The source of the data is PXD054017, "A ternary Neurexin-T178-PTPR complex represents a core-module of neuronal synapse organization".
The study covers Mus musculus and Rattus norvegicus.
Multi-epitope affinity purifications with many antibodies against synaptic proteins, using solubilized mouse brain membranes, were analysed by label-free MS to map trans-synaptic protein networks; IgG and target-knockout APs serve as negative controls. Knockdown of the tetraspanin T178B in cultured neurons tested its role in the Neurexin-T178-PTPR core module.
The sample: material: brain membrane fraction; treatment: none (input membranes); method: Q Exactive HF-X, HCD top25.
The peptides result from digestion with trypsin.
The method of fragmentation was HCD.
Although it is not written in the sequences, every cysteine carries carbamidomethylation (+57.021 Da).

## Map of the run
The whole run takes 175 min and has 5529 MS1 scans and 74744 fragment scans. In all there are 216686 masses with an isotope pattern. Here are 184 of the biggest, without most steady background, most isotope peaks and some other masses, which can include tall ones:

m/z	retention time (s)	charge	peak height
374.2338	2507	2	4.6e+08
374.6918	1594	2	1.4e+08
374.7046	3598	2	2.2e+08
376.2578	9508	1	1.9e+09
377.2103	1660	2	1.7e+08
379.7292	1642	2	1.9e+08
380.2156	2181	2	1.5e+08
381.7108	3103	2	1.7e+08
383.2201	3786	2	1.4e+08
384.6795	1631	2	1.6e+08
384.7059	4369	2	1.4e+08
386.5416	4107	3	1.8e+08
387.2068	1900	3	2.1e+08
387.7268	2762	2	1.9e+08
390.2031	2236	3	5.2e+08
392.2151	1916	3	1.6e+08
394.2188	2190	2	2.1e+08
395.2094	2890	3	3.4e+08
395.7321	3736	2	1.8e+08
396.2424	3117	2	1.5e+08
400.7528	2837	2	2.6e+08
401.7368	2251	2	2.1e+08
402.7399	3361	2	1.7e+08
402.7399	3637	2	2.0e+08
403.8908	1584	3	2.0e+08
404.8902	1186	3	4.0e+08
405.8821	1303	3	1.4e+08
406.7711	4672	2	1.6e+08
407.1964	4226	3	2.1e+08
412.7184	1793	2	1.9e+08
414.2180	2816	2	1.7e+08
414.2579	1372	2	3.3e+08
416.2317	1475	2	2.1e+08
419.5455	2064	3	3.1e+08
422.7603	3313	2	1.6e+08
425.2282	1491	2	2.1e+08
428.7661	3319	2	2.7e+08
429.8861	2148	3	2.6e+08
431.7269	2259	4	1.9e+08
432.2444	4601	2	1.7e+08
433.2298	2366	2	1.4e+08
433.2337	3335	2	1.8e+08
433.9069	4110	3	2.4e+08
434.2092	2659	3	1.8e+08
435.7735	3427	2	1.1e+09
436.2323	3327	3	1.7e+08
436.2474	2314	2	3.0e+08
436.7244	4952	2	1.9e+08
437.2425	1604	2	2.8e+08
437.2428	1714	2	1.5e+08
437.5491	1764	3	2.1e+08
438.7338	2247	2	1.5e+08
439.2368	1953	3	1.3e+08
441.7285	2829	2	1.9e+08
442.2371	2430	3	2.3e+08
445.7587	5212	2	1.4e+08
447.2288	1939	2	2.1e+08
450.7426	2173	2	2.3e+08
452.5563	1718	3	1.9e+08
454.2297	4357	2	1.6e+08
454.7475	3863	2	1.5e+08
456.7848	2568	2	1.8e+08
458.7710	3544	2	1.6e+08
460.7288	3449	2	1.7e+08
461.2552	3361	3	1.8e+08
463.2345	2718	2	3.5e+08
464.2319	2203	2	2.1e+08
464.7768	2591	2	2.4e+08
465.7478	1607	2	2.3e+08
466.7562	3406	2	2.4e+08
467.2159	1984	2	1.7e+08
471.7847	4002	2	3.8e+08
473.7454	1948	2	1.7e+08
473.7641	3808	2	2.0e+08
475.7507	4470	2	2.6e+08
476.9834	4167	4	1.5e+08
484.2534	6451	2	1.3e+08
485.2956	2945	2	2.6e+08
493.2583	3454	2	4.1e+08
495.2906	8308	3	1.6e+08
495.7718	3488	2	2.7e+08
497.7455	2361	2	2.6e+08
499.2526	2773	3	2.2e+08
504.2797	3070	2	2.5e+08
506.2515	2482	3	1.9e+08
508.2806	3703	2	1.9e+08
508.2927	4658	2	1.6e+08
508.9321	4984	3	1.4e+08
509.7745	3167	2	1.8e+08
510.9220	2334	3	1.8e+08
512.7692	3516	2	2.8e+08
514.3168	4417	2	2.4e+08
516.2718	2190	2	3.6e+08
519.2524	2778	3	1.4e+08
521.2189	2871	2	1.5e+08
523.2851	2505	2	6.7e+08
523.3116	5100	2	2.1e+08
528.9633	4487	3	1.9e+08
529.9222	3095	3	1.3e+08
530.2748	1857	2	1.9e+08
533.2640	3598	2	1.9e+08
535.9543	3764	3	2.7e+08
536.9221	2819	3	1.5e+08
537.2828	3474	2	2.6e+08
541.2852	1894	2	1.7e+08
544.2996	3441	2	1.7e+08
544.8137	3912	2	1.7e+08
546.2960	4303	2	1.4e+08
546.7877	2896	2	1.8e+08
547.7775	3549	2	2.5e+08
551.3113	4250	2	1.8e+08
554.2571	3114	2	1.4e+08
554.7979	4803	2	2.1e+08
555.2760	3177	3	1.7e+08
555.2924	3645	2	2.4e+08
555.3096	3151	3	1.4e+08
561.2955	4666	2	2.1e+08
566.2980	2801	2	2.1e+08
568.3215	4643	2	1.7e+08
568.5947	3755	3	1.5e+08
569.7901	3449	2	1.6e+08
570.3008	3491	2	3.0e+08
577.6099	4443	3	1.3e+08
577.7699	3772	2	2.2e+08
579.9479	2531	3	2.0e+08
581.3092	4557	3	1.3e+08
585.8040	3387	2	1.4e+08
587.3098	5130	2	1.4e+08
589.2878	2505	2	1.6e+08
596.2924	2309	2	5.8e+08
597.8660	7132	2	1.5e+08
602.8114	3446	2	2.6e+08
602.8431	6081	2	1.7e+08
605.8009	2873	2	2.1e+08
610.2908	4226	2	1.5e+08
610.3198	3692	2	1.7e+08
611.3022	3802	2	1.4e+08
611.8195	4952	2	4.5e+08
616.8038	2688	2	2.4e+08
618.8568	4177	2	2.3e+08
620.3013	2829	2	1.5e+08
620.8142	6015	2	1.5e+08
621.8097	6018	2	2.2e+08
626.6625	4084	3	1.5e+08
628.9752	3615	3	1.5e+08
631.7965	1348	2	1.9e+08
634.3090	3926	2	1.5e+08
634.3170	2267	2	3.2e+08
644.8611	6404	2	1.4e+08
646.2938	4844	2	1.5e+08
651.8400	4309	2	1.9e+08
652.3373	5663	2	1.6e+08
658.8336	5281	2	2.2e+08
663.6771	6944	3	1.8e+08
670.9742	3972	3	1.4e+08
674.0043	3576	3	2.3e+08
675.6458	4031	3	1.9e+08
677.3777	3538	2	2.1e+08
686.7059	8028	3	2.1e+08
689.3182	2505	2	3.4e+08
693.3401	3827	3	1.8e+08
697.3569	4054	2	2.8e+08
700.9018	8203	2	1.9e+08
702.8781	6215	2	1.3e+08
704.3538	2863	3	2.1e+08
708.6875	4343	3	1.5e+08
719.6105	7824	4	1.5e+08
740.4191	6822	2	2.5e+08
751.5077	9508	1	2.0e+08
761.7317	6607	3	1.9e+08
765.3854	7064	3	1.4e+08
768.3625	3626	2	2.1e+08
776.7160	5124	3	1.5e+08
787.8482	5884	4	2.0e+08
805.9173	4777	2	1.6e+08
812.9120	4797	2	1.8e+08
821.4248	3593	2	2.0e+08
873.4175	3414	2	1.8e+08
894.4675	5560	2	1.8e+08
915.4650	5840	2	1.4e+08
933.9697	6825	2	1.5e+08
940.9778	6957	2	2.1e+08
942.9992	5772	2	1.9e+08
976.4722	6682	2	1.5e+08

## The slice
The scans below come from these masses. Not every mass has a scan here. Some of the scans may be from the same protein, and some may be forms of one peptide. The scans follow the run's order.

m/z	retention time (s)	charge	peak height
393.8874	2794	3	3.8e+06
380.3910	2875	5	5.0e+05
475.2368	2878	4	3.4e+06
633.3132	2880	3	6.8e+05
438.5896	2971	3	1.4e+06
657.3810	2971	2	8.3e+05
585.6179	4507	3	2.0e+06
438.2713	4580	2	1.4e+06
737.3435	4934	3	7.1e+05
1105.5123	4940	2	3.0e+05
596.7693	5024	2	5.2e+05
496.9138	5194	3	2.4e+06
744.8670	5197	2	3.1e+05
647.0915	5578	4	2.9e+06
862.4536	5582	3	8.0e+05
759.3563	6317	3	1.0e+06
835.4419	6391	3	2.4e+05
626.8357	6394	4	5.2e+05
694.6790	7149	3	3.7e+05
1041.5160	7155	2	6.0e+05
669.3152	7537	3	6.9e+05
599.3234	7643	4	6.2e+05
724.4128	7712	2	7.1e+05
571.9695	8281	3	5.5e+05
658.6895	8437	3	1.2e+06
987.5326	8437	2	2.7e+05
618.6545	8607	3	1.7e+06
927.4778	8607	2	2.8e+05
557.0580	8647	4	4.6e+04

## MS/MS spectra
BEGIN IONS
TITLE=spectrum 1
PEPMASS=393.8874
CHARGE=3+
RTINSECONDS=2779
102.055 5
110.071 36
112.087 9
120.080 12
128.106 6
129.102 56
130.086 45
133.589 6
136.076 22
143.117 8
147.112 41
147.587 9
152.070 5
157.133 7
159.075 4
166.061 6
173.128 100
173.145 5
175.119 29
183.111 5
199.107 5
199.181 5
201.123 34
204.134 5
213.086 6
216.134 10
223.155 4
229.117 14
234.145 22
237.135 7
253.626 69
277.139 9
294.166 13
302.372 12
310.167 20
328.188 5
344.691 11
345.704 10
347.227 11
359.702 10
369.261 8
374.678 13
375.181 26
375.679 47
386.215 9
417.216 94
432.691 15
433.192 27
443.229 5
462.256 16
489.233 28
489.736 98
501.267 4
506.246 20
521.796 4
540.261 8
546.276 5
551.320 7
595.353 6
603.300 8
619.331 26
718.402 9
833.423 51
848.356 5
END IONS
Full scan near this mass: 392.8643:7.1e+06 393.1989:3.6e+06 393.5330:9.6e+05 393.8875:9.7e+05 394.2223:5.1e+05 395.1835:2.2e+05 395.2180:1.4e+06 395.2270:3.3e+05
Labelled peaks:
* 147.112 = y1 +K
* 234.145 = y2 +S
* 347.227 = y3 +L
* 462.256 = y4 +D
* 521.796 = y9^2
* 294.166 = b2 +HR
* 147.587 = b2^2
* 506.246 = b4 +PD
* 253.626 = b4^2
* 619.331 = b5 +L
* 310.167 = b5^2
* 718.402 = b6 +V
* 359.702 = b6^2
* 833.423 = b7 +D
* 417.216 = b7^2
* 129.102 = y1-18
* 130.086 = y1-17
* 216.134 = y2-18
* 386.215 = y7-18^2
* 277.139 = b2-17
* 173.128 = int(LS-28)
* 183.111 = int(LS-18)
* 201.123 = int(LS)
* 213.086 = int(PD)
* 229.117 = int(DL)
* 328.188 = int(DLV)
* 540.261 = int(PDLVD)
* 110.071 = imm H
* 112.087 = imm R-17
Proposed peptide: HRPDLVDLSK 0.99
Source protein: Spectrin beta chain (Sptbn4, E9PX29)

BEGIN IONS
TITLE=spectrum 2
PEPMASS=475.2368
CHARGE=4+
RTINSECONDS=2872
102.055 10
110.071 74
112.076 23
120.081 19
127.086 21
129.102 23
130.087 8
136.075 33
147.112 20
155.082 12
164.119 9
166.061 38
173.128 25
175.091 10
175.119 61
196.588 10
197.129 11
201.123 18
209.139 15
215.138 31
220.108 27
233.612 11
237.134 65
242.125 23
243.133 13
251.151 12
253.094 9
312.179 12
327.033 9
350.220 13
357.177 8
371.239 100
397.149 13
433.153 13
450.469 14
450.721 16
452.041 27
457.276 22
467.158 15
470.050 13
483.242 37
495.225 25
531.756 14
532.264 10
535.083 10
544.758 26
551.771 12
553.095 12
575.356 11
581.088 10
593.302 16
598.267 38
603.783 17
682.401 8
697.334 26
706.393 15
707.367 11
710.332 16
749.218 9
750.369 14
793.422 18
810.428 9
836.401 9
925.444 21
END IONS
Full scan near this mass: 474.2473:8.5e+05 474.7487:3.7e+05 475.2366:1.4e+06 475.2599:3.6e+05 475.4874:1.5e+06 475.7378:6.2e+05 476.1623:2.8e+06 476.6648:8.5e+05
Labelled peaks:
* 175.119 = y1 +R
* 312.179 = y2 +H
* 483.242 = y4 +GN
* 242.125 = y4^2
* 598.267 = y5 +D
* 697.334 = y6 +V
* 810.428 = y7 +I
* 925.444 = y8 +D
* 531.756 = y9^2 +H
* 603.783 = y11^2 +GS
* 710.332 = y13^2 +NV
* 450.469 = y16^4 +HLE
* 237.134 = b2 +VH
* 350.220 = b3 +L
* 593.302 = b5 +EN
* 544.758 = b10^2
* 233.612 = y4-17^2
* 209.139 = a2
* 215.138 = int(LE-28)
* 243.133 = int(LE)
* 251.151 = int(HL)
* 253.094 = int(HD)
* 357.177 = int(LEN)
* 397.149 = int(GSHD)
* 102.055 = imm E
* 110.071 = imm H
* 450.721 = y16^4 M+1
* 532.264 = y9^2 M+1
Proposed peptide: VHLENVGSHDIVDGNHR 0.99
Source protein: Spectrin beta chain (Sptbn4, E9PX29)

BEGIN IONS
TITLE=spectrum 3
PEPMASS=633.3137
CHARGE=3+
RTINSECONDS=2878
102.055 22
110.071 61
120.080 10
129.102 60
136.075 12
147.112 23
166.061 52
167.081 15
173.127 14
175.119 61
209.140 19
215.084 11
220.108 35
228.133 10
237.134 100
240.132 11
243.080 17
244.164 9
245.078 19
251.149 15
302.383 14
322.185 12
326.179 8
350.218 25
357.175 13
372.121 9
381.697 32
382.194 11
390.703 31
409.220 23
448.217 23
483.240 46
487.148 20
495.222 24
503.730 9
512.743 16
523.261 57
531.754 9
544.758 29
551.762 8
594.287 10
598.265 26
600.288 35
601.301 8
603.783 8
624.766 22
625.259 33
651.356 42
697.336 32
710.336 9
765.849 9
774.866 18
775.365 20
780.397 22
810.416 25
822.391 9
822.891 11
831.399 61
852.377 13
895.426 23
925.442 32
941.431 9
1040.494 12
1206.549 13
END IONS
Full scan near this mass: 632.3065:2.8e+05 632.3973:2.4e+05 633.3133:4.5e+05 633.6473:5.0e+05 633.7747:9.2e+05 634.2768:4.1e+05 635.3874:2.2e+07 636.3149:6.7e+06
Same neutral mass as scan 2, at another charge and at about the same time. The peaks in common include scan 2's y4, y5, y6, y7, y8, y9^2, y11^2 and y13^2.
Labelled peaks:
* 175.119 = y1 +R
* 483.240 = y4 +GNH
* 598.265 = y5 +D
* 697.336 = y6 +V
* 810.416 = y7 +I
* 925.442 = y8 +D
* 531.754 = y9^2 +H
* 1206.549 = y11 +GS
* 603.783 = y11^2
* 710.336 = y13^2 +NV
* 774.866 = y14^2 +E
* 831.399 = y15^2 +L
* 600.288 = y16^3 +H
* 237.134 = b2 +VH
* 350.218 = b3 +L
* 240.132 = b4^2 +E
* 544.758 = b10^2
* 601.301 = b11^2 +I
* 765.849 = y14-18^2
* 822.391 = y15-18^2
* 822.891 = y15-17^2
* 209.140 = a2
* 251.149 = int(HL)
* 357.175 = int(LEN)
* 102.055 = imm E
* 110.071 = imm H
* 775.365 = y14^2 M+1
Proposed peptide: VHLENVGSHDIVDGNHR 0.99
Source protein: Spectrin beta chain (Sptbn4, E9PX29)

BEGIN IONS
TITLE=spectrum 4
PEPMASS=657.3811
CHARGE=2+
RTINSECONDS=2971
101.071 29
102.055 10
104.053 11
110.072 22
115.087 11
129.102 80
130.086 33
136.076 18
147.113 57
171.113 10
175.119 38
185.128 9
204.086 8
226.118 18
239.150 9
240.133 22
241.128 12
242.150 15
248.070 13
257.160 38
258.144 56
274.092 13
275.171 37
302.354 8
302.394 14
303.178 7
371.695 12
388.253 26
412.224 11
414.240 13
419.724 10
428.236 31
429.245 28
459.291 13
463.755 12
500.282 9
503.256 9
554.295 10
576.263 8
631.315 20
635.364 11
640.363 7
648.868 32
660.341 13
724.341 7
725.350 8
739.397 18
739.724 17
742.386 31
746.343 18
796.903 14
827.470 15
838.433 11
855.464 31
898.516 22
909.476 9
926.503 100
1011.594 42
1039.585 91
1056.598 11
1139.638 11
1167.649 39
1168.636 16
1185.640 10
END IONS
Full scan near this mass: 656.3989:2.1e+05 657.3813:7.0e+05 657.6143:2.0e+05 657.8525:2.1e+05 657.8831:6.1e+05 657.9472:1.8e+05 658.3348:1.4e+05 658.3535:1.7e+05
Labelled peaks:
* 147.113 = y1 +K
* 275.171 = y2 +Q
* 388.253 = y3 +L
* 459.291 = y4 +A
* 1056.598 = y9
* 500.282 = b4
* 742.386 = b6 +QN
* 371.695 = b6^2
* 855.464 = b7 +L
* 428.236 = b7^2
* 926.503 = b8 +A
* 463.755 = b8^2
* 1039.585 = b9 +L
* 1167.649 = b10 +Q
* 129.102 = y1-18
* 130.086 = y1-17
* 257.160 = y2-18
* 258.144 = y2-17
* 241.128 = b2-17
* 725.350 = b6-17
* 838.433 = b7-17
* 419.724 = b7-17^2
* 909.476 = b8-17
* 827.470 = a7
* 898.516 = a8
* 1011.594 = a9
* 1139.638 = a10
* 648.868 = prec-17^2
* 185.128 = int(LA)
* 242.150 = int(LQ)
* 101.071 = imm Q
* 102.055 = imm E
* 1168.636 = b10 M+1
Proposed peptide: TRLEQNLALQK 0.99
Source protein: Spectrin beta chain (Sptbn4, E9PX29)

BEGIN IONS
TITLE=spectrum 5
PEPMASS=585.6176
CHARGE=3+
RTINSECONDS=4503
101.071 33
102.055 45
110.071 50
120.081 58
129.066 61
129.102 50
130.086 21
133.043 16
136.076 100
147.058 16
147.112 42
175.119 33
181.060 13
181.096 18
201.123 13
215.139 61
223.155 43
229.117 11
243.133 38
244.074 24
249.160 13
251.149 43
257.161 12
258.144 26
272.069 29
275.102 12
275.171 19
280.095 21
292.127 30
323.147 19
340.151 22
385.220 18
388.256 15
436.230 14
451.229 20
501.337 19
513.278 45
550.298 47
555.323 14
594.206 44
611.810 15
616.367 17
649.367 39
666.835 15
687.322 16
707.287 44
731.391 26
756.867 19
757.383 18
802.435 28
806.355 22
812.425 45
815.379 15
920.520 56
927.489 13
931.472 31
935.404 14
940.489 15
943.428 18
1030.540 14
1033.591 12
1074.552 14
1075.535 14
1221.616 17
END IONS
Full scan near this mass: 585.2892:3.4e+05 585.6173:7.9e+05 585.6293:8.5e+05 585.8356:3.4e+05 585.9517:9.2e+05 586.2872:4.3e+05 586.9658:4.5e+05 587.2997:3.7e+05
Labelled peaks:
* 147.112 = y1 +K
* 275.171 = y2 +Q
* 388.256 = y3 +L
* 501.337 = y4 +L
* 616.367 = y5 +D
* 731.391 = y6 +D
* 802.435 = y7 +A
* 931.472 = y8 +E
* 1030.540 = y9 +V
* 129.102 = y1-18
* 130.086 = y1-17
* 257.161 = y2-18
* 258.144 = y2-17
* 272.069 = b2-18
* 594.206 = b5-18
* 707.287 = b6-18
* 806.355 = b7-18
* 935.404 = b8-18
* 102.055 = a1
* 323.147 = int(GQH)
* 436.230 = int(GQHL)
* 101.071 = imm Q
* 110.071 = imm H
* 133.043 = imm C(cam)
Proposed peptide: ECGQHLVEADDLLQK 0.99
Source protein: Spectrin beta chain (Sptbn4, E9PX29)
Looks chimeric with: IEYQFFEDKHSAIK [z=3] - b2 243.133, y5 555.323, y8 927.489, y9 1074.552, y10 1221.616

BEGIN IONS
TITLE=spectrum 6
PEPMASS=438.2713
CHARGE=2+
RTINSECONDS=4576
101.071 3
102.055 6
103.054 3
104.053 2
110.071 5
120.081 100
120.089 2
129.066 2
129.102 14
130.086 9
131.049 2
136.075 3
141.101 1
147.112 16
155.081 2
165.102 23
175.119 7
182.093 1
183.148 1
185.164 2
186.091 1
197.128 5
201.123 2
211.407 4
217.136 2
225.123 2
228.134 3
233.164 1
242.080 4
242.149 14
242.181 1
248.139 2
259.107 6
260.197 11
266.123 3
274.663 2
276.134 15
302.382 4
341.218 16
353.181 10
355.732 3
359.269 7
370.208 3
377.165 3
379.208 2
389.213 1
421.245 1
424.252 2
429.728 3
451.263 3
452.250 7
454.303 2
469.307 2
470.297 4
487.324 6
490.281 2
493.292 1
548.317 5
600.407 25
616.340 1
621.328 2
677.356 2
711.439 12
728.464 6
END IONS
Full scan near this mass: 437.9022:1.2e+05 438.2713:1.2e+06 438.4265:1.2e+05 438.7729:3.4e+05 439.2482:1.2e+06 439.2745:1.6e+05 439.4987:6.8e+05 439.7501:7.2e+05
Labelled peaks:
* 147.112 = y1 +K
* 260.197 = y2 +I
* 359.269 = y3 +V
* 487.324 = y4 +Q
* 600.407 = y5 +I
* 728.464 = y6 +Q
* 276.134 = b2 +FQ
* 389.213 = b3 +I
* 616.340 = b5 +QV
* 129.102 = y1-18
* 130.086 = y1-17
* 242.181 = y2-18
* 469.307 = y4-18
* 470.297 = y4-17
* 259.107 = b2-17
* 248.139 = a2
* 228.134 = int(QV)
* 242.149 = int(QI)
* 341.218 = int(IQV)
* 370.208 = int(QIQ)
* 454.303 = int(IQVI)
* 101.071 = imm Q
* 120.081 = imm F
Proposed peptide: FQIQVIK 0.99
Source protein: Spectrin beta chain (Sptbn4, E9PX29)

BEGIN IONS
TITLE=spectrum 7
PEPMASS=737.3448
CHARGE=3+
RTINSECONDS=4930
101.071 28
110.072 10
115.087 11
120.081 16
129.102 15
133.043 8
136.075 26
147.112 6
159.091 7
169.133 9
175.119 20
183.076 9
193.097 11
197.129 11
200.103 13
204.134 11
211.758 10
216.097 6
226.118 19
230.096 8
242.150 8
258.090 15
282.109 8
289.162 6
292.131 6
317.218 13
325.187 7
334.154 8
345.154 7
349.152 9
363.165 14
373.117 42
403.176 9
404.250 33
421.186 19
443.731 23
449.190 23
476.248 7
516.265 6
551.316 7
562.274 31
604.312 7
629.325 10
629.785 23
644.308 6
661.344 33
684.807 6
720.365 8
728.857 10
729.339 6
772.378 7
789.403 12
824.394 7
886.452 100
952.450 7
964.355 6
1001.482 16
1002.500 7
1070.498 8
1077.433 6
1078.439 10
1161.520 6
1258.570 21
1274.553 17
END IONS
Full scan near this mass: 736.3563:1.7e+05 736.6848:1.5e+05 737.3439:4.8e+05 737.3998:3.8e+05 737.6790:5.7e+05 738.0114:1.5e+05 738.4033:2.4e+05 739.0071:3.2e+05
Labelled peaks:
* 175.119 = y1 +R
* 289.162 = y2 +N
* 449.190 = y3 +C
* 562.274 = y4 +I
* 789.403 = y6 +QV
* 886.452 = y7 +P
* 443.731 = y7^2
* 1001.482 = y8 +D
* 1161.520 = y9 +C
* 1258.570 = y10 +P
* 629.785 = y10^2
* 363.165 = b3 +FSQ
* 476.248 = b4 +L
* 604.312 = b5 +Q
* 824.394 = b7 +GY
* 952.450 = b8 +Q
* 772.378 = y6-17
* 684.807 = y11-18^2
* 345.154 = b3-18
* 644.308 = b6-17
* 216.097 = int(SQ)
* 226.118 = int(QP)
* 230.096 = int(PC-28)
* 242.150 = int(QL)
* 258.090 = int(PC)
* 292.131 = int(YQ)
* 325.187 = int(PQV)
* 349.152 = int(QGY)
* 373.117 = int(PCD)
* 101.071 = imm Q
* 120.081 = imm F
* 133.043 = imm C(cam)
* 136.075 = imm Y
* 1002.500 = y8 M+1
Proposed peptide: FSQLQGYQPCDPQVICNR 0.99
Source protein: Spectrin beta chain (Sptbn4, E9PX29)

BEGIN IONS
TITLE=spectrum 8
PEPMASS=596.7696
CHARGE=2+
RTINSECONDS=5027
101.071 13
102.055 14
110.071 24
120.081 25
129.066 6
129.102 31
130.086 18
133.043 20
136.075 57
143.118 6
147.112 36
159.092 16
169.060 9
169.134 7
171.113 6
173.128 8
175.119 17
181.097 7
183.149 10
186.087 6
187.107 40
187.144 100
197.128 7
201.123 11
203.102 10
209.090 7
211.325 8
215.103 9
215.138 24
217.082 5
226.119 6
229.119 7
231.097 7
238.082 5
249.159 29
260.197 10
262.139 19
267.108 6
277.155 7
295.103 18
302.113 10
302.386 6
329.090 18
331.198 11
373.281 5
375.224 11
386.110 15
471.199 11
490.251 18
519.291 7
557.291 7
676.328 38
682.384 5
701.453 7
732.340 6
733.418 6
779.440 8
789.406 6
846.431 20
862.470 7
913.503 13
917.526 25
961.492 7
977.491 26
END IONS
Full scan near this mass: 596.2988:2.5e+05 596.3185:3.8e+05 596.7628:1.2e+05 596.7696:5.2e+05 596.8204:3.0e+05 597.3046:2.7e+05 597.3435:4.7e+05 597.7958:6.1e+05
Labelled peaks:
* 147.112 = y1 +K
* 262.139 = y2 +D
* 375.224 = y3 +I
* 490.251 = y4 +D
* 676.328 = y5 +W
* 789.406 = y6 +I
* 846.431 = y7 +G
* 129.102 = y1-18
* 130.086 = y1-17
* 169.060 = b2-18
* 329.090 = b3-18
* 386.110 = b4-18
* 102.055 = a1
* 133.043 = imm C(cam)
* 159.092 = imm W
Proposed peptide: EGCGIWDIDK 0.99
Source protein: Spectrin beta chain (Sptbn4, E9PX29)

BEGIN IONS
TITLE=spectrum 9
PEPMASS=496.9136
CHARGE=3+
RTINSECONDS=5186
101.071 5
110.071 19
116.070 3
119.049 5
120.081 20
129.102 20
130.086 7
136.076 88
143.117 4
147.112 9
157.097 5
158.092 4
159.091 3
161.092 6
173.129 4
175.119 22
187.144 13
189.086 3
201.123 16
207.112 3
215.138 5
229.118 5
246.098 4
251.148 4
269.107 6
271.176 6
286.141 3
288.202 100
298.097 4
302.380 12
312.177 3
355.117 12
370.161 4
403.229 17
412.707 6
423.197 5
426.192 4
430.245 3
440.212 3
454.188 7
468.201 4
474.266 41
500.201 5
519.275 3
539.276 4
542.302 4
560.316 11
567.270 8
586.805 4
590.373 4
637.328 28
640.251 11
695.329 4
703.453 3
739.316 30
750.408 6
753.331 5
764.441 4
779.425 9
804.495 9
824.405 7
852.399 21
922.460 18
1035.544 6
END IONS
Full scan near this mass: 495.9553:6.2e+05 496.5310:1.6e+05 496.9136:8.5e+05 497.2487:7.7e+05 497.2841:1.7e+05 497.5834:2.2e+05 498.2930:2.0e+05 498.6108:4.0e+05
Labelled peaks:
* 175.119 = y1 +R
* 288.202 = y2 +L
* 403.229 = y3 +D
* 474.266 = y4 +A
* 637.328 = y5 +Y
* 750.408 = y6 +L
* 922.460 = y8 +GD
* 1035.544 = y9 +I
* 586.805 = y10^2 +H
* 695.329 = y12^2 +GC
* 157.097 = b2 +VG
* 454.188 = b4 +CH
* 567.270 = b5 +I
* 739.316 = b7 +GD
* 370.161 = b7^2
* 852.399 = b8 +L
* 158.092 = y1-17
* 271.176 = y2-17
* 129.102 = a2
* 426.192 = a4
* 539.276 = a5
* 824.405 = a8
* 201.123 = int(DL-28)
* 229.118 = int(DL)
* 251.148 = int(HI)
* 286.141 = int(IGD)
* 298.097 = int(CH)
* 355.117 = int(GCH)
* 423.197 = int(HIGD)
* 468.201 = int(GCHI)
* 110.071 = imm H
* 136.076 = imm Y
Proposed peptide: VGCHIGDLYADLR 0.99
Source protein: Spectrin beta chain (Sptbn4, E9PX29)

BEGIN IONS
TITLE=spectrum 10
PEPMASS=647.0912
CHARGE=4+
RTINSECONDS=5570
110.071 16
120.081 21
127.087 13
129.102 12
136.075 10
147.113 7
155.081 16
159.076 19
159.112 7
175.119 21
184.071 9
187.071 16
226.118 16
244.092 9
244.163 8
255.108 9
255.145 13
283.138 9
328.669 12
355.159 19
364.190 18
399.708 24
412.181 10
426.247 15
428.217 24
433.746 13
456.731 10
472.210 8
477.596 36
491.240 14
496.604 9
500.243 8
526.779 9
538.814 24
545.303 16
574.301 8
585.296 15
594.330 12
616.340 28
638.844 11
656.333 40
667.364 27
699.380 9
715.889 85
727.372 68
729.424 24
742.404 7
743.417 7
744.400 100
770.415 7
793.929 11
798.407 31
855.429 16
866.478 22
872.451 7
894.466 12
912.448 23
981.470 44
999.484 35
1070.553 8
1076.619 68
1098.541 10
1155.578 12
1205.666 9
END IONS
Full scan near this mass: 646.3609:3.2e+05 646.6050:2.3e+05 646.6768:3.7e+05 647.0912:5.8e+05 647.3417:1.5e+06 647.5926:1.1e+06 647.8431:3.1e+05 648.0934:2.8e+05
Labelled peaks:
* 175.119 = y1 +R
* 545.303 = y5
* 616.340 = y6 +A
* 729.424 = y7 +L
* 866.478 = y8 +H
* 433.746 = y8^2
* 1076.619 = y10 +PL
* 538.814 = y10^2
* 1205.666 = y11 +E
* 638.844 = y12^2 +A
* 667.364 = y13^2 +G
* 715.889 = y14^2 +P
* 477.596 = y14^3
* 744.400 = y15^2 +G
* 496.604 = y15^3
* 793.929 = y16^2 +V
* 894.466 = y19^2 +GGS
* 472.210 = b4
* 585.296 = b5 +L
* 656.333 = b6 +A
* 328.669 = b6^2
* 727.372 = b7 +A
* 364.190 = b7^2
* 798.407 = b8 +A
* 399.708 = b8^2
* 855.429 = b9 +G
* 428.217 = b9^2
* 912.448 = b10 +G
* 456.731 = b10^2
* 999.484 = b11 +S
* 500.243 = b11^2
* 1098.541 = b12 +V
* 1155.578 = b13 +G
* 594.330 = y11-18^2
* 981.470 = b11-18
* 491.240 = b11-18^2
* 699.380 = a7
* 770.415 = a8
* 1070.553 = a12
* 127.087 = int(GP-28)
* 155.081 = int(GP)
* 159.076 = int(GE-28)
* 187.071 = int(GE)
* 226.118 = int(PGA)
* 283.138 = int(GPGA)
* 355.159 = int(PGAE)
* 110.071 = imm H
Proposed peptide: RGEELAAAGGSVGPGAEPLHLAGLAER 0.99
Source protein: Spectrin beta chain (Sptbn4, E9PX29)

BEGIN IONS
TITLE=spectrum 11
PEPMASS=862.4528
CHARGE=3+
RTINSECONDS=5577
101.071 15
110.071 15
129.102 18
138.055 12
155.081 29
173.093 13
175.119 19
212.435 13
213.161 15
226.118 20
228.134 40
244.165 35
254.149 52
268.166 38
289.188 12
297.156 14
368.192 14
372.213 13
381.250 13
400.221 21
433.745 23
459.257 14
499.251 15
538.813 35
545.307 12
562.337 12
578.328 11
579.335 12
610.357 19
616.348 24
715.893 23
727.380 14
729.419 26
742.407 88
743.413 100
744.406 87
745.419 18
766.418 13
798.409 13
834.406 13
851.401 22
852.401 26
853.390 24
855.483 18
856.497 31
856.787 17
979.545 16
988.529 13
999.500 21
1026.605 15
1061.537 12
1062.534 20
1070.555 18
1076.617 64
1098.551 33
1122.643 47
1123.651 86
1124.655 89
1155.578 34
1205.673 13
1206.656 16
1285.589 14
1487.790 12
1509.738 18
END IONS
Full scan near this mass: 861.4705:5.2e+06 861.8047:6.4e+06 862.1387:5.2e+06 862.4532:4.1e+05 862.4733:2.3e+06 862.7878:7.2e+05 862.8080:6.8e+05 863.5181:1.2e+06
The same neutral mass as scan 10, at another charge and at about the same time. The peaks in common include scan 10's y6, y7, y8^2, y10, y10^2, y11, y14^2 and y15^2.
Labelled peaks:
* 175.119 = y1 +R
* 545.307 = y5
* 616.348 = y6 +A
* 729.419 = y7 +L
* 433.745 = y8^2 +H
* 979.545 = y9 +L
* 1076.617 = y10 +P
* 538.813 = y10^2
* 1205.673 = y11 +E
* 715.893 = y14^2 +PGA
* 1487.790 = y15 +G
* 744.406 = y15^2
* 727.380 = b7
* 798.409 = b8 +A
* 999.500 = b11 +GGS
* 1098.551 = b12 +V
* 1155.578 = b13 +G
* 1509.738 = b17
* 1070.555 = a12
* 856.787 = prec-17^3
* 226.118 = int(PGA)
* 254.149 = int(VGP)
* 110.071 = imm H
* 1206.656 = y11 M+1
Proposed peptide: RGEELAAAGGSVGPGAEPLHLAGLAER 0.99
Source protein: Spectrin beta chain (Sptbn4, E9PX29)
Looks chimeric with: ATVQPLPQAAGPSNQPGLLPSVSQPK [z=3] - b2 173.093, y2 244.165, b4 400.221, y4 459.257, b6 610.357, y7 742.407, y8 855.483, y11 1122.643

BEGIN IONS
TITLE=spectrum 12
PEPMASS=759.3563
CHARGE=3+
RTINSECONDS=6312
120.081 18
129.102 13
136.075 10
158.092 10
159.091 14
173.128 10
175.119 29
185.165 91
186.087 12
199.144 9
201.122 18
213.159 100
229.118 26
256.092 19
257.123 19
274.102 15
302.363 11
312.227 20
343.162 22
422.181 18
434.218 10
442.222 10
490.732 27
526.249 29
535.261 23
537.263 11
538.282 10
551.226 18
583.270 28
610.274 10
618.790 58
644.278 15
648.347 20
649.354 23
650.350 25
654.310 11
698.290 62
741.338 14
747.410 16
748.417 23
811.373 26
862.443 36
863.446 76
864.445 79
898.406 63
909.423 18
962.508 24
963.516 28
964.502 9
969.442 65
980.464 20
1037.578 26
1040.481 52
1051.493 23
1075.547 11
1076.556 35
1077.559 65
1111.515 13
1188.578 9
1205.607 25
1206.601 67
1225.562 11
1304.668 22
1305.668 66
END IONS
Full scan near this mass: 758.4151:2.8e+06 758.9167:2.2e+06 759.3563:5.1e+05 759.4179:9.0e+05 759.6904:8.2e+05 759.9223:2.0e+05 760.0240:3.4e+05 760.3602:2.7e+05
Labelled peaks:
* 175.119 = y1 +R
* 422.181 = y3 +CS
* 551.226 = y4 +E
* 698.290 = y5 +F
* 811.373 = y6 +L
* 898.406 = y7 +S
* 969.442 = y8 +A
* 1040.481 = y9 +A
* 1111.515 = y10 +A
* 1225.562 = y11 +N
* 644.278 = b5
* 741.338 = b6 +P
* 909.423 = b8 +PA
* 980.464 = b9 +A
* 490.732 = b9^2
* 1051.493 = b10 +A
* 526.249 = b10^2
* 583.270 = b11^2 +N
* 618.790 = b12^2 +A
* 654.310 = b13^2 +A
* 158.092 = y1-17
* 610.274 = b12-17^2
* 173.128 = int(SL-28)
* 186.087 = int(AN)
* 201.122 = int(SL)
* 257.123 = int(AAN)
* 120.081 = imm F
* 159.091 = imm W
Proposed peptide: GWDREPPAAANAAASLFECSR 0.99
Source protein: Spectrin beta chain (Sptbn4, E9PX29)
Looks chimeric with: LVVENVDVLTQMR [z=2] - b2 213.159, b3 312.227, y3 434.218, y4 535.261, y5 648.347, y6 747.410, y7 862.443, y9 1075.547

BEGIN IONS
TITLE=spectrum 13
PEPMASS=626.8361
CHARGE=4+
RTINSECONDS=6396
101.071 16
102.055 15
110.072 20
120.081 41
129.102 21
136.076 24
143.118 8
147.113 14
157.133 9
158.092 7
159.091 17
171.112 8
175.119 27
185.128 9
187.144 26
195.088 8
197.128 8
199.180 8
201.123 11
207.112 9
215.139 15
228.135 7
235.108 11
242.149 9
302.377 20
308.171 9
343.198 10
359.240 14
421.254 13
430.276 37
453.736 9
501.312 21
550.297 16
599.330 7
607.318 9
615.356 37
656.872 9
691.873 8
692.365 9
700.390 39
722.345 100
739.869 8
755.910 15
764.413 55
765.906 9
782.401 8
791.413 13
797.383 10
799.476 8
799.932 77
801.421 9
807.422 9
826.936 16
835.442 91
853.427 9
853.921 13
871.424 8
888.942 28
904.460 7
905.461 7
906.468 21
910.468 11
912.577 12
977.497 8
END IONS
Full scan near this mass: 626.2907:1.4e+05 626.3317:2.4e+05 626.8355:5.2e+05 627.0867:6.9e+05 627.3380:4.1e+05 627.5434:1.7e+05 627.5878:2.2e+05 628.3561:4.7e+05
Labelled peaks:
* 175.119 = y1 +R
* 359.240 = y3 +AL
* 430.276 = y4 +A
* 501.312 = y5 +A
* 615.356 = y6 +N
* 799.476 = y8 +AL
* 656.872 = y12^2
* 700.390 = y13^2 +S
* 764.413 = y14^2 +Q
* 799.932 = y15^2 +A
* 195.088 = b2 +HG
* 308.171 = b3 +L
* 421.254 = b4 +L
* 550.297 = b5 +E
* 607.318 = b6 +G
* 722.345 = b7 +D
* 906.468 = b9 +IA
* 453.736 = b9^2
* 977.497 = b10 +A
* 853.427 = b16^2
* 888.942 = b17^2 +A
* 158.092 = y1-17
* 691.873 = y13-17^2
* 791.413 = y15-17^2
* 826.936 = y16-17^2
* 835.442 = prec^3
* 143.118 = int(GL-28)
* 157.133 = int(IA-28)
* 171.112 = int(GL)
* 185.128 = int(IA)
* 228.135 = int(LN)
* 101.071 = imm Q
* 102.055 = imm E
* 110.072 = imm H
* 692.365 = y13-17^2 M+1
* 853.921 = b16^2 M+1
Proposed peptide: HGLLEGDIAAQSERVEALNAAALR 0.99
Source protein: Spectrin beta chain (Sptbn4, E9PX29)

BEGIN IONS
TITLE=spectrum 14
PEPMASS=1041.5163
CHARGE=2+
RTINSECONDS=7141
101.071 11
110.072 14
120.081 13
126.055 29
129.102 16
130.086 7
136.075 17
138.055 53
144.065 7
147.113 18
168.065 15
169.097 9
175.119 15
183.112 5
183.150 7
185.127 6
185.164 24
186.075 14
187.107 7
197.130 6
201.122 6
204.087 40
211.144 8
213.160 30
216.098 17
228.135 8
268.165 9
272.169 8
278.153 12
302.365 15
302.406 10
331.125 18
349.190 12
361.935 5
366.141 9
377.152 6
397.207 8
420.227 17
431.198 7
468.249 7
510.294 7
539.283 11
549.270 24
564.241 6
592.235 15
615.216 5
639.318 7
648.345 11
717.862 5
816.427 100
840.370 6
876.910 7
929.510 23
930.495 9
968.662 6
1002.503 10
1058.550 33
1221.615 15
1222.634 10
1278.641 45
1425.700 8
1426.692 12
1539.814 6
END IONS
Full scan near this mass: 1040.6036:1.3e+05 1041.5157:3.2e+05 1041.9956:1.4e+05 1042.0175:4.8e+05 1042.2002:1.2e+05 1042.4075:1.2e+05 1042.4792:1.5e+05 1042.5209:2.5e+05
Labelled peaks:
* 147.113 = y1 +K
* 278.153 = y2 +M
* 349.190 = y3 +A
* 420.227 = y4 +A
* 549.270 = y5 +E
* 816.427 = y8 +PAV
* 929.510 = y9 +L
* 1058.550 = y10 +E
* 1221.615 = y11 +Y
* 1278.641 = y12 +G
* 1425.700 = y13 +F
* 213.160 = b2 +LV
* 129.102 = y1-18
* 130.086 = y1-17
* 185.164 = a2
* 169.097 = int(PA)
* 183.150 = int(LP-28)
* 187.107 = int(VS)
* 211.144 = int(LP)
* 216.098 = int(SQ)
* 268.165 = int(PAV)
* 331.125 = int(SQD)
* 397.207 = int(PAVE)
* 468.249 = int(PAVEA)
* 539.283 = int(PAVEAA)
* 101.071 = imm Q
* 120.081 = imm F
* 136.075 = imm Y
* 1222.634 = y11 M+1
* 1426.692 = y13 M+1
Proposed peptide: LVSQDNFGYELPAVEAAMK 0.99
Source protein: Spectrin beta chain (Sptbn4, E9PX29)

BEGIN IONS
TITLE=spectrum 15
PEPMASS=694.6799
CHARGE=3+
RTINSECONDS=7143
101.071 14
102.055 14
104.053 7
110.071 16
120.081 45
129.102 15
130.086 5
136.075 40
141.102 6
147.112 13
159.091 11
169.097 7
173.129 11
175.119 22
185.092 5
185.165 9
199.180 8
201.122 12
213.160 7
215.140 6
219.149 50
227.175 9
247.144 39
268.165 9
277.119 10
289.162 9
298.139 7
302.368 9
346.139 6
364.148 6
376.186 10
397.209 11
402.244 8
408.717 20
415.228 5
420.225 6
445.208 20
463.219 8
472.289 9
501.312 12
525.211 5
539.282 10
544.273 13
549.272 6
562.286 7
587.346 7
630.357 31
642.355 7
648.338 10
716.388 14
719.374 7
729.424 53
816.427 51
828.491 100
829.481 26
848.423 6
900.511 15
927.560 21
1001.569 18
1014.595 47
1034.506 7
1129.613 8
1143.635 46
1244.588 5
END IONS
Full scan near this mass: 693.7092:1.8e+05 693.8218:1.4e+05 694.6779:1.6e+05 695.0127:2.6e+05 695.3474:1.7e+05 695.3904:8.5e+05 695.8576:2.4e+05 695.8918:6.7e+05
The same neutral mass as scan 14, at another charge and at about the same time. The peaks in common include that scan's b2, y1, y4, y5 and y8.
Labelled peaks:
* 147.112 = y1 +K
* 420.225 = y4 +AAM
* 549.272 = y5 +E
* 648.338 = y6 +V
* 719.374 = y7 +A
* 816.427 = y8 +P
* 408.717 = y8^2
* 213.160 = b2 +LV
* 129.102 = y1-18
* 130.086 = y1-17
* 185.165 = a2
* 268.165 = int(PAV)
* 397.209 = int(PAVE)
* 463.219 = int(GYEL)
* 539.282 = int(PAVEAA)
* 101.071 = imm Q
* 102.055 = imm E
* 104.053 = imm M
* 120.081 = imm F
* 136.075 = imm Y
Proposed peptide: LVSQDNFGYELPAVEAAMK 0.90
Source protein: Spectrin beta chain (Sptbn4, E9PX29)

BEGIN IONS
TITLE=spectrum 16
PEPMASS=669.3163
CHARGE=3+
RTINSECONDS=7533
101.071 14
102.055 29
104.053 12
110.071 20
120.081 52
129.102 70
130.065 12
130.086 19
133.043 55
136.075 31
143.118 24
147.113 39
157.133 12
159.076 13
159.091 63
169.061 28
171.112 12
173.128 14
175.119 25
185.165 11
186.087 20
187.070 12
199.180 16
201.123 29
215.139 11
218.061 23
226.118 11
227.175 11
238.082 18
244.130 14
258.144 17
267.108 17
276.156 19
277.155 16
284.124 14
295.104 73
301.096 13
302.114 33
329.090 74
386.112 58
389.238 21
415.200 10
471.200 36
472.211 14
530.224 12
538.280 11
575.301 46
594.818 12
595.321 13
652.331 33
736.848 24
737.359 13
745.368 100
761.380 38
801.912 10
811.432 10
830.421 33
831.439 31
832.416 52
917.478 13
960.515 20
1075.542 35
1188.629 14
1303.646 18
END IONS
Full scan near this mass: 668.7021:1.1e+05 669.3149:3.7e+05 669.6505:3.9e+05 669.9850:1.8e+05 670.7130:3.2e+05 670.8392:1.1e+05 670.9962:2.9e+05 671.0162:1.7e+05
Relative to scan 8, the neutral mass is about 813.40 Da heavier. The peaks in common include scan 8's y1. Shifted by that mass: that scan's y2 to 1075.542 (y9 here), y3 to 1188.629 (y10 here), y4 to 1303.646 (y11 here).
Labelled peaks:
* 147.113 = y1 +K
* 276.156 = y2 +E
* 389.238 = y3 +L
* 575.301 = y5 +GE
* 761.380 = y6 +W
* 832.416 = y7 +A
* 960.515 = y8 +K
* 1075.542 = y9 +D
* 538.280 = y9^2
* 1188.629 = y10 +I
* 594.818 = y10^2
* 1303.646 = y11 +D
* 652.331 = y11^2
* 745.368 = y12^2 +W
* 801.912 = y13^2 +I
* 830.421 = y14^2 +G
* 187.070 = b2 +EG
* 129.102 = y1-18
* 130.086 = y1-17
* 258.144 = y2-18
* 130.065 = y2-17^2
* 736.848 = y12-17^2
* 169.061 = b2-18
* 329.090 = b3-18
* 386.112 = b4-18
* 102.055 = a1
* 159.076 = a2
* 143.118 = int(GI-28)
* 171.112 = int(GI)
* 218.061 = int(GC)
* 244.130 = int(DK)
* 302.114 = int(WD)
* 415.200 = int(IWD)
* 472.211 = int(GIWD)
* 530.224 = int(WDID)
* 133.043 = imm C(cam)
* 159.091 = imm W
* 595.321 = y10^2 M+1
* 737.359 = y12-17^2 M+1
Proposed peptide: EGCGIWDIDKAWGELEK 0.99
Source protein: Spectrin beta chain (Sptbn4, E9PX29)

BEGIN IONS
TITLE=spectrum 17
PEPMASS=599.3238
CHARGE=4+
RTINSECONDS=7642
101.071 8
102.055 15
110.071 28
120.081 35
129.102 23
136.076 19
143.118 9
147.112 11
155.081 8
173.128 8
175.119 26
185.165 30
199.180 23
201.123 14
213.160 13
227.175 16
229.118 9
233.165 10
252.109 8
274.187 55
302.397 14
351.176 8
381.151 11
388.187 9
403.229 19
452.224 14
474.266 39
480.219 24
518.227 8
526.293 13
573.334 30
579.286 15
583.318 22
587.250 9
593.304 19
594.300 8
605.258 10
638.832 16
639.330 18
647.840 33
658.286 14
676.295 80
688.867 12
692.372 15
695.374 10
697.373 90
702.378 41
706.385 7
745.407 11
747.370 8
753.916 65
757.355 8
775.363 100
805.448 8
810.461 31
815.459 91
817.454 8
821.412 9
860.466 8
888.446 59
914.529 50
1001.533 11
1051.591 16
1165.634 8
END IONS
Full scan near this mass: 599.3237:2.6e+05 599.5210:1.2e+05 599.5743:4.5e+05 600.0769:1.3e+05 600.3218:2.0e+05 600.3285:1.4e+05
Labelled peaks:
* 175.119 = y1 +R
* 274.187 = y2 +V
* 403.229 = y3 +E
* 474.266 = y4 +A
* 573.334 = y5 +V
* 702.378 = y6 +E
* 815.459 = y7 +L
* 914.529 = y8 +V
* 1051.591 = y9 +H
* 526.293 = y9^2
* 1165.634 = y10 +N
* 583.318 = y10^2
* 647.840 = y11^2 +E
* 697.373 = y12^2 +V
* 753.916 = y13^2 +L
* 810.461 = y14^2 +L
* 518.227 = b4
* 605.258 = b5 +S
* 676.295 = b6 +A
* 775.363 = b7 +V
* 388.187 = b7^2
* 888.446 = b8 +L
* 1001.533 = b9 +L
* 638.832 = y11-18^2
* 639.330 = y11-17^2
* 688.867 = y12-17^2
* 745.407 = y13-17^2
* 587.250 = b5-18
* 658.286 = b6-18
* 757.355 = b7-18
* 747.370 = a7
* 185.165 = int(VL-28)
* 199.180 = int(LL-28)
* 201.123 = int(VE-28)
* 213.160 = int(VL)
* 227.175 = int(LL)
* 229.118 = int(VE)
* 252.109 = int(NH)
* 351.176 = int(NHV)
* 381.151 = int(ENH)
* 480.219 = int(VENH)
* 102.055 = imm E
* 110.071 = imm H
Proposed peptide: KEEMSAVLLVENHVLEVAEVR 0.99
Source protein: Spectrin beta chain (Sptbn4, E9PX29)

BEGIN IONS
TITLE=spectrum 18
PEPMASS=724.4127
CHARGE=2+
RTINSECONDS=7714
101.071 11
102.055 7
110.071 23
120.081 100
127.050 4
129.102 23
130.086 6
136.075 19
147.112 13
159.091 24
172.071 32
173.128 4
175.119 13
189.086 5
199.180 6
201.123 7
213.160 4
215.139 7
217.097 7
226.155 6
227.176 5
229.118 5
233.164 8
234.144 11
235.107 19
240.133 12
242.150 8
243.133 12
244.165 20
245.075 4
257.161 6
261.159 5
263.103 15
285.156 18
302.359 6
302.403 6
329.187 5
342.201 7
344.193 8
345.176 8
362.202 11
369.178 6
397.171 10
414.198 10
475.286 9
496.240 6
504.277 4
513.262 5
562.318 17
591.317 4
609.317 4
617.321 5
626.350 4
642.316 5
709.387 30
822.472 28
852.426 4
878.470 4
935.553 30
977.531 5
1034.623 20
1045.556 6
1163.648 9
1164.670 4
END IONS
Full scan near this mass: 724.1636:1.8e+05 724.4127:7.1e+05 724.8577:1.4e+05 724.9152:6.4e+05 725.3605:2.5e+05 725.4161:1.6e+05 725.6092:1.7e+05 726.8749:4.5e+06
Labelled peaks:
* 147.112 = y1 +K
* 234.144 = y2 +S
* 362.202 = y3 +Q
* 475.286 = y4 +I
* 562.318 = y5 +S
* 709.387 = y6 +F
* 822.472 = y7 +L
* 935.553 = y8 +L
* 1034.623 = y9 +V
* 172.071 = b2 +GN
* 285.156 = b3 +L
* 414.198 = b4 +E
* 513.262 = b5 +V
* 626.350 = b6 +L
* 129.102 = y1-18
* 130.086 = y1-17
* 344.193 = y3-18
* 345.176 = y3-17
* 397.171 = b4-17
* 496.240 = b5-17
* 609.317 = b6-17
* 257.161 = a3
* 173.128 = int(SI-28)
* 199.180 = int(LL-28)
* 201.123 = int(SI)
* 213.160 = int(VL)
* 215.139 = int(LE-28)
* 217.097 = int(FS-18)
* 227.176 = int(LL)
* 229.118 = int(EV)
* 233.164 = int(LF-28)
* 235.107 = int(FS)
* 242.150 = int(IQ)
* 243.133 = int(LE)
* 261.159 = int(LF)
* 329.187 = int(SIQ)
* 342.201 = int(LEV)
* 101.071 = imm Q
* 102.055 = imm E
* 120.081 = imm F
Proposed peptide: GNLEVLLFSIQSK 0.99
Source protein: Spectrin beta chain (Sptbn4, E9PX29)

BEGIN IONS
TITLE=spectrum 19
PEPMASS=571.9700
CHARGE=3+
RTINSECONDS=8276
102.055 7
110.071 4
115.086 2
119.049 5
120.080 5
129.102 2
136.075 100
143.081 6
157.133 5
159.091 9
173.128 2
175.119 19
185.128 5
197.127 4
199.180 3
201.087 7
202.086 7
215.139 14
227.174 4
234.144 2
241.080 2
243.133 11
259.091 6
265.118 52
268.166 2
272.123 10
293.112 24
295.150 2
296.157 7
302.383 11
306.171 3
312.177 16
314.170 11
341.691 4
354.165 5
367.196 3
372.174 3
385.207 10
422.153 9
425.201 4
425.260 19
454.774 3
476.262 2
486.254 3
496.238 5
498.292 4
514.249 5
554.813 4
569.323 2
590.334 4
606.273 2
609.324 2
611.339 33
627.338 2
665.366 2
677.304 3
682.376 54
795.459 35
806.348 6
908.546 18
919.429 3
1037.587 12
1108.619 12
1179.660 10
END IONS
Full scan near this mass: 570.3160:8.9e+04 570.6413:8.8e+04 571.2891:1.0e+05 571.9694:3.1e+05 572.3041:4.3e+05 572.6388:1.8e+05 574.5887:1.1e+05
Labelled peaks:
* 175.119 = y1 +R
* 312.177 = y2 +H
* 425.260 = y3 +I
* 611.339 = y4 +W
* 306.171 = y4^2
* 682.376 = y5 +A
* 341.691 = y5^2
* 795.459 = y6 +L
* 908.546 = y7 +L
* 454.774 = y7^2
* 1037.587 = y8 +E
* 1108.619 = y9 +A
* 554.813 = y9^2
* 1179.660 = y10 +A
* 590.334 = y10^2
* 293.112 = b2 +YE
* 422.153 = b3 +E
* 606.273 = b5 +LA
* 677.304 = b6 +A
* 806.348 = b7 +E
* 919.429 = b8 +L
* 295.150 = y2-17
* 265.118 = a2
* 115.086 = int(AA-28)
* 143.081 = int(AA)
* 157.133 = int(LA-28)
* 185.128 = int(LA)
* 199.180 = int(LL-28)
* 201.087 = int(AE)
* 215.139 = int(EL-28)
* 227.174 = int(LL)
* 241.080 = int(EE-18)
* 243.133 = int(EL)
* 259.091 = int(EE)
* 272.123 = int(AAE)
* 296.157 = int(ELA-18)
* 314.170 = int(ELA)
* 354.165 = int(EEL-18)
* 372.174 = int(EEL)
* 385.207 = int(ELAA)
* 102.055 = imm E
* 110.071 = imm H
* 136.075 = imm Y
* 159.091 = imm W
Proposed peptide: YEELAAELLAWIHR 0.99
Source protein: Spectrin beta chain (Sptbn4, E9PX29)

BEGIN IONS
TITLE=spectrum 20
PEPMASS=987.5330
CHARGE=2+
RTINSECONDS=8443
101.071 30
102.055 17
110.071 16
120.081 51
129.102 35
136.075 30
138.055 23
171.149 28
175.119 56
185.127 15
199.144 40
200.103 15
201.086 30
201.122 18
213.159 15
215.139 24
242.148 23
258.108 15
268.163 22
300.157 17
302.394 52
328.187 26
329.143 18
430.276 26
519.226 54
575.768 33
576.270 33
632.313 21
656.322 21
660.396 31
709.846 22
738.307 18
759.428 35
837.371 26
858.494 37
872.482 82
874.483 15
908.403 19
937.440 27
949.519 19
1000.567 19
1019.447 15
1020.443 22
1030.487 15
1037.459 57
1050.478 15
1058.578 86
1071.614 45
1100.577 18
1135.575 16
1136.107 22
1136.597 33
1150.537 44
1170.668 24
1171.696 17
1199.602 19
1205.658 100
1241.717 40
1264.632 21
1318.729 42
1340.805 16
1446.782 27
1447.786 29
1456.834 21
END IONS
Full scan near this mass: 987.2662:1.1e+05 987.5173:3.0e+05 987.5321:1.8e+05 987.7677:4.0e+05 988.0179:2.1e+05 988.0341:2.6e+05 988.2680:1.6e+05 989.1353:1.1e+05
Labelled peaks:
* 175.119 = y1 +R
* 430.276 = y4 +AAL
* 759.428 = y7 +TEV
* 858.494 = y8 +V
* 1058.578 = y10 +AE
* 1205.658 = y11 +F
* 1318.729 = y12 +L
* 1446.782 = y13 +Q
* 199.144 = b2 +VV
* 328.187 = b3 +E
* 656.322 = b6 +AEQ
* 171.149 = a2
* 242.148 = int(VAA)
* 300.157 = int(VEA)
* 329.143 = int(AEQ)
* 101.071 = imm Q
* 102.055 = imm E
* 120.081 = imm F
* 1447.786 = y13 M+1
Proposed peptide: VVEAEQLFAEVTEVAALR 0.99
Source protein: Spectrin beta chain (Sptbn4, E9PX29)
Looks chimeric with: QVHDEEVAELLATLQASSQAAAEVDVAVAKPDLTSALR [z=4] - y6 660.396, b6 738.307, b7 837.371, y8 872.482, b8 908.403, y9 1000.567, b9 1037.459, y10 1071.614, b10 1150.537, y11 1170.668, y12 1241.717

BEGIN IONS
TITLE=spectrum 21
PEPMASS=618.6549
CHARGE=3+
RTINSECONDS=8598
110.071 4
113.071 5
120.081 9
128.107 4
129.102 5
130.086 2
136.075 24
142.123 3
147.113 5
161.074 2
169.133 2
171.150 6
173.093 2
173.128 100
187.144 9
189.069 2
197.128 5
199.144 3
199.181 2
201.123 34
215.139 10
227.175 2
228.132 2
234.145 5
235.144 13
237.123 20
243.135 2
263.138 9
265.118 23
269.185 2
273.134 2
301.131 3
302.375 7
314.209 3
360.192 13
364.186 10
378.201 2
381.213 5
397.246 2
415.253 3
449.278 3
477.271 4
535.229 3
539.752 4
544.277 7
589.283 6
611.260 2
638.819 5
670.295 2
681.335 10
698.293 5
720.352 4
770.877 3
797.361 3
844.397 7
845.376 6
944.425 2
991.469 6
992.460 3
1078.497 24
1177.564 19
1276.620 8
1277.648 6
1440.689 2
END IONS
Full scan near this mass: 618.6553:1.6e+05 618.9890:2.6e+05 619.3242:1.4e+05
Labelled peaks:
* 147.113 = y1 +K
* 234.145 = y2 +S
* 381.213 = y3 +F
* 544.277 = y4 +Y
* 681.335 = y5 +H
* 844.397 = y6 +Y
* 991.469 = y7 +F
* 1078.497 = y8 +S
* 539.752 = y8^2
* 1177.564 = y9 +V
* 589.283 = y9^2
* 638.819 = y10^2 +V
* 720.352 = y11^2 +Y
* 770.877 = y12^2 +T
* 201.123 = b2 +SI
* 314.209 = b3 +I
* 415.253 = b4 +T
* 129.102 = y1-18
* 130.086 = y1-17
* 364.186 = y3-17
* 397.246 = b4-18
* 173.128 = a2
* 171.150 = int(VV-28)
* 187.144 = int(IT-28)
* 197.128 = int(IT-18)
* 199.144 = int(VV)
* 199.181 = int(II-28)
* 215.139 = int(IT)
* 227.175 = int(II)
* 235.144 = int(YV-28)
* 237.123 = int(TY-28)
* 263.138 = int(YV)
* 265.118 = int(TY)
* 273.134 = int(YH-28)
* 301.131 = int(YH)
* 360.192 = int(ITY-18)
* 378.201 = int(ITY)
* 477.271 = int(ITYV)
* 535.229 = int(SFYH)
* 611.260 = int(FYHY)
* 110.071 = imm H
* 120.081 = imm F
* 136.075 = imm Y
* 992.460 = y7 M+1
Proposed peptide: SIITYVVSFYHYFSK 0.99
Source protein: Spectrin beta chain (Sptbn4, E9PX29)

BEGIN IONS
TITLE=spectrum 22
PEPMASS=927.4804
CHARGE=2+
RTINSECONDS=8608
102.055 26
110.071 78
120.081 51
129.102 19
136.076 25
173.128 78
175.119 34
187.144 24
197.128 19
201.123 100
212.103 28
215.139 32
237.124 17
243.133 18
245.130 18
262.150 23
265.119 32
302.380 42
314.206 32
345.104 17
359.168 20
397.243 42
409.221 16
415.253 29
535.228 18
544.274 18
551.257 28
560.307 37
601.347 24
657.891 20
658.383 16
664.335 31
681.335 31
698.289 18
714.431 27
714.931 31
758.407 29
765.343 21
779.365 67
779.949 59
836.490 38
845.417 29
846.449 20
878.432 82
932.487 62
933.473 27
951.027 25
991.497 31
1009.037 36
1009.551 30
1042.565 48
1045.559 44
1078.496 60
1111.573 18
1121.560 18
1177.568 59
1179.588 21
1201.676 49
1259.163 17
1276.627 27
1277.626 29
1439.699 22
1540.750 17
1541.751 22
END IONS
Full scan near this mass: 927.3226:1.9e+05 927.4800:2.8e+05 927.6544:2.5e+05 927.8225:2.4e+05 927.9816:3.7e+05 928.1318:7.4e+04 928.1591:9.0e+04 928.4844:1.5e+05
Same neutral mass as scan 21, at another charge and at about the same time. Recurring here: scan 21's b2, b3, b4, y4, y5, y8 and y9.
Labelled peaks:
* 544.274 = y4
* 681.335 = y5 +H
* 1078.496 = y8 +SFY
* 1177.568 = y9 +V
* 1276.627 = y10 +V
* 1439.699 = y11 +Y
* 1540.750 = y12 +T
* 201.123 = b2 +SI
* 314.206 = b3 +I
* 415.253 = b4 +T
* 129.102 = y1-18
* 397.243 = b4-18
* 560.307 = b5-18
* 845.417 = b14-18^2
* 173.128 = a2
* 535.228 = int(SFYH)
* 110.071 = imm H
* 120.081 = imm F
* 136.076 = imm Y
* 1277.626 = y10 M+1
* 1541.751 = y12 M+1
Proposed peptide: SIITYVVSFYHYFSK 0.99
Source protein: Spectrin beta chain (Sptbn4, E9PX29)

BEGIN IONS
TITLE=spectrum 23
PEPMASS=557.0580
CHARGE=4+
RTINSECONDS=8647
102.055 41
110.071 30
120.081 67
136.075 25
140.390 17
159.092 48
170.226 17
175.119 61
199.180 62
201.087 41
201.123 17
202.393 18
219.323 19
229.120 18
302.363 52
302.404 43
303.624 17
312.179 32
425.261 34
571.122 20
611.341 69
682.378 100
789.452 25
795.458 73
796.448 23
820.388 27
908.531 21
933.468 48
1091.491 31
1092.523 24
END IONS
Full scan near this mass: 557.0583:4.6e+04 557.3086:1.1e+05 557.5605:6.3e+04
Against scan 19, this peptide measures about 511.31 Da heavier. The peaks in common include scan 19's y1, y2, y3, y4, y5 and y6. Shifted by that mass: scan 19's b3 to 933.468 (b7 here).
Labelled peaks:
* 175.119 = y1 +R
* 312.179 = y2 +H
* 425.261 = y3 +I
* 611.341 = y4 +W
* 682.378 = y5 +A
* 795.458 = y6 +L
* 933.468 = b7
* 199.180 = a2
* 201.087 = int(AE)
* 102.055 = imm E
* 110.071 = imm H
* 136.075 = imm Y
* 159.092 = imm W
* 796.448 = y6 M+1
Proposed peptide: IIERYEELAAELLAWIHR 0.90
Source protein: Spectrin beta chain (Sptbn4, E9PX29)

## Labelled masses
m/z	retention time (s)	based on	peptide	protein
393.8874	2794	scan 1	HRPDLVDLSK	Sptbn4
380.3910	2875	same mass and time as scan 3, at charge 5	VHLENVGSHDIVDGNHR	Sptbn4
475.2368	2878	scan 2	VHLENVGSHDIVDGNHR	Sptbn4
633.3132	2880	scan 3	VHLENVGSHDIVDGNHR	Sptbn4
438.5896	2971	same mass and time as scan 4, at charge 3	TRLEQNLALQK	Sptbn4
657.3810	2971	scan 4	TRLEQNLALQK	Sptbn4
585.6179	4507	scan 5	ECGQHLVEADDLLQK	Sptbn4
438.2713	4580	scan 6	FQIQVIK	Sptbn4
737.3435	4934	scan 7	FSQLQGYQPCDPQVICNR	Sptbn4
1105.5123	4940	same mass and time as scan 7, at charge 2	FSQLQGYQPCDPQVICNR	Sptbn4
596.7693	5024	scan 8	EGCGIWDIDK	Sptbn4
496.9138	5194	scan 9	VGCHIGDLYADLR	Sptbn4
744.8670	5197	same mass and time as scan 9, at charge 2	VGCHIGDLYADLR	Sptbn4
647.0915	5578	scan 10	RGEELAAAGGSVGPGAEPLHLAGLAER	Sptbn4
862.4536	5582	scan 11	RGEELAAAGGSVGPGAEPLHLAGLAER	Sptbn4
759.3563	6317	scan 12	GWDREPPAAANAAASLFECSR	Sptbn4
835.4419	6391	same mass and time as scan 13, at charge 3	HGLLEGDIAAQSERVEALNAAALR	Sptbn4
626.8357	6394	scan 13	HGLLEGDIAAQSERVEALNAAALR	Sptbn4
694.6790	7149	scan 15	LVSQDNFGYELPAVEAAMK	Sptbn4
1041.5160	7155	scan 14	LVSQDNFGYELPAVEAAMK	Sptbn4
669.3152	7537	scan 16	EGCGIWDIDKAWGELEK	Sptbn4
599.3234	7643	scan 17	KEEMSAVLLVENHVLEVAEVR	Sptbn4
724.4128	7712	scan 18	GNLEVLLFSIQSK	Sptbn4
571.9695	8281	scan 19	YEELAAELLAWIHR	Sptbn4
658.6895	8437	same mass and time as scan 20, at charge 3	VVEAEQLFAEVTEVAALR	Sptbn4
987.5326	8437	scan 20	VVEAEQLFAEVTEVAALR	Sptbn4
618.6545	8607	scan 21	SIITYVVSFYHYFSK	Sptbn4
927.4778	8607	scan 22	SIITYVVSFYHYFSK	Sptbn4
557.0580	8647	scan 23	IIERYEELAAELLAWIHR	Sptbn4

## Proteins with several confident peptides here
- Scans 1, 2, 3, 4, 5, 6, 7, 8, 9, 10, 11, 12, 13, 14, 15, 16, 17, 18, 19, 20, 21, 22 and 23: 19 peptides of Spectrin beta chain (Sptbn4, E9PX29). These scans cover residues 32-52, 79-91, 136-152, 165-171, 223-232, 273-287, 311-328, 368-380, 393-409, 452-470, 530-540, 563-619, 717-743, 852-869 and 976-996 of its 2561 residues.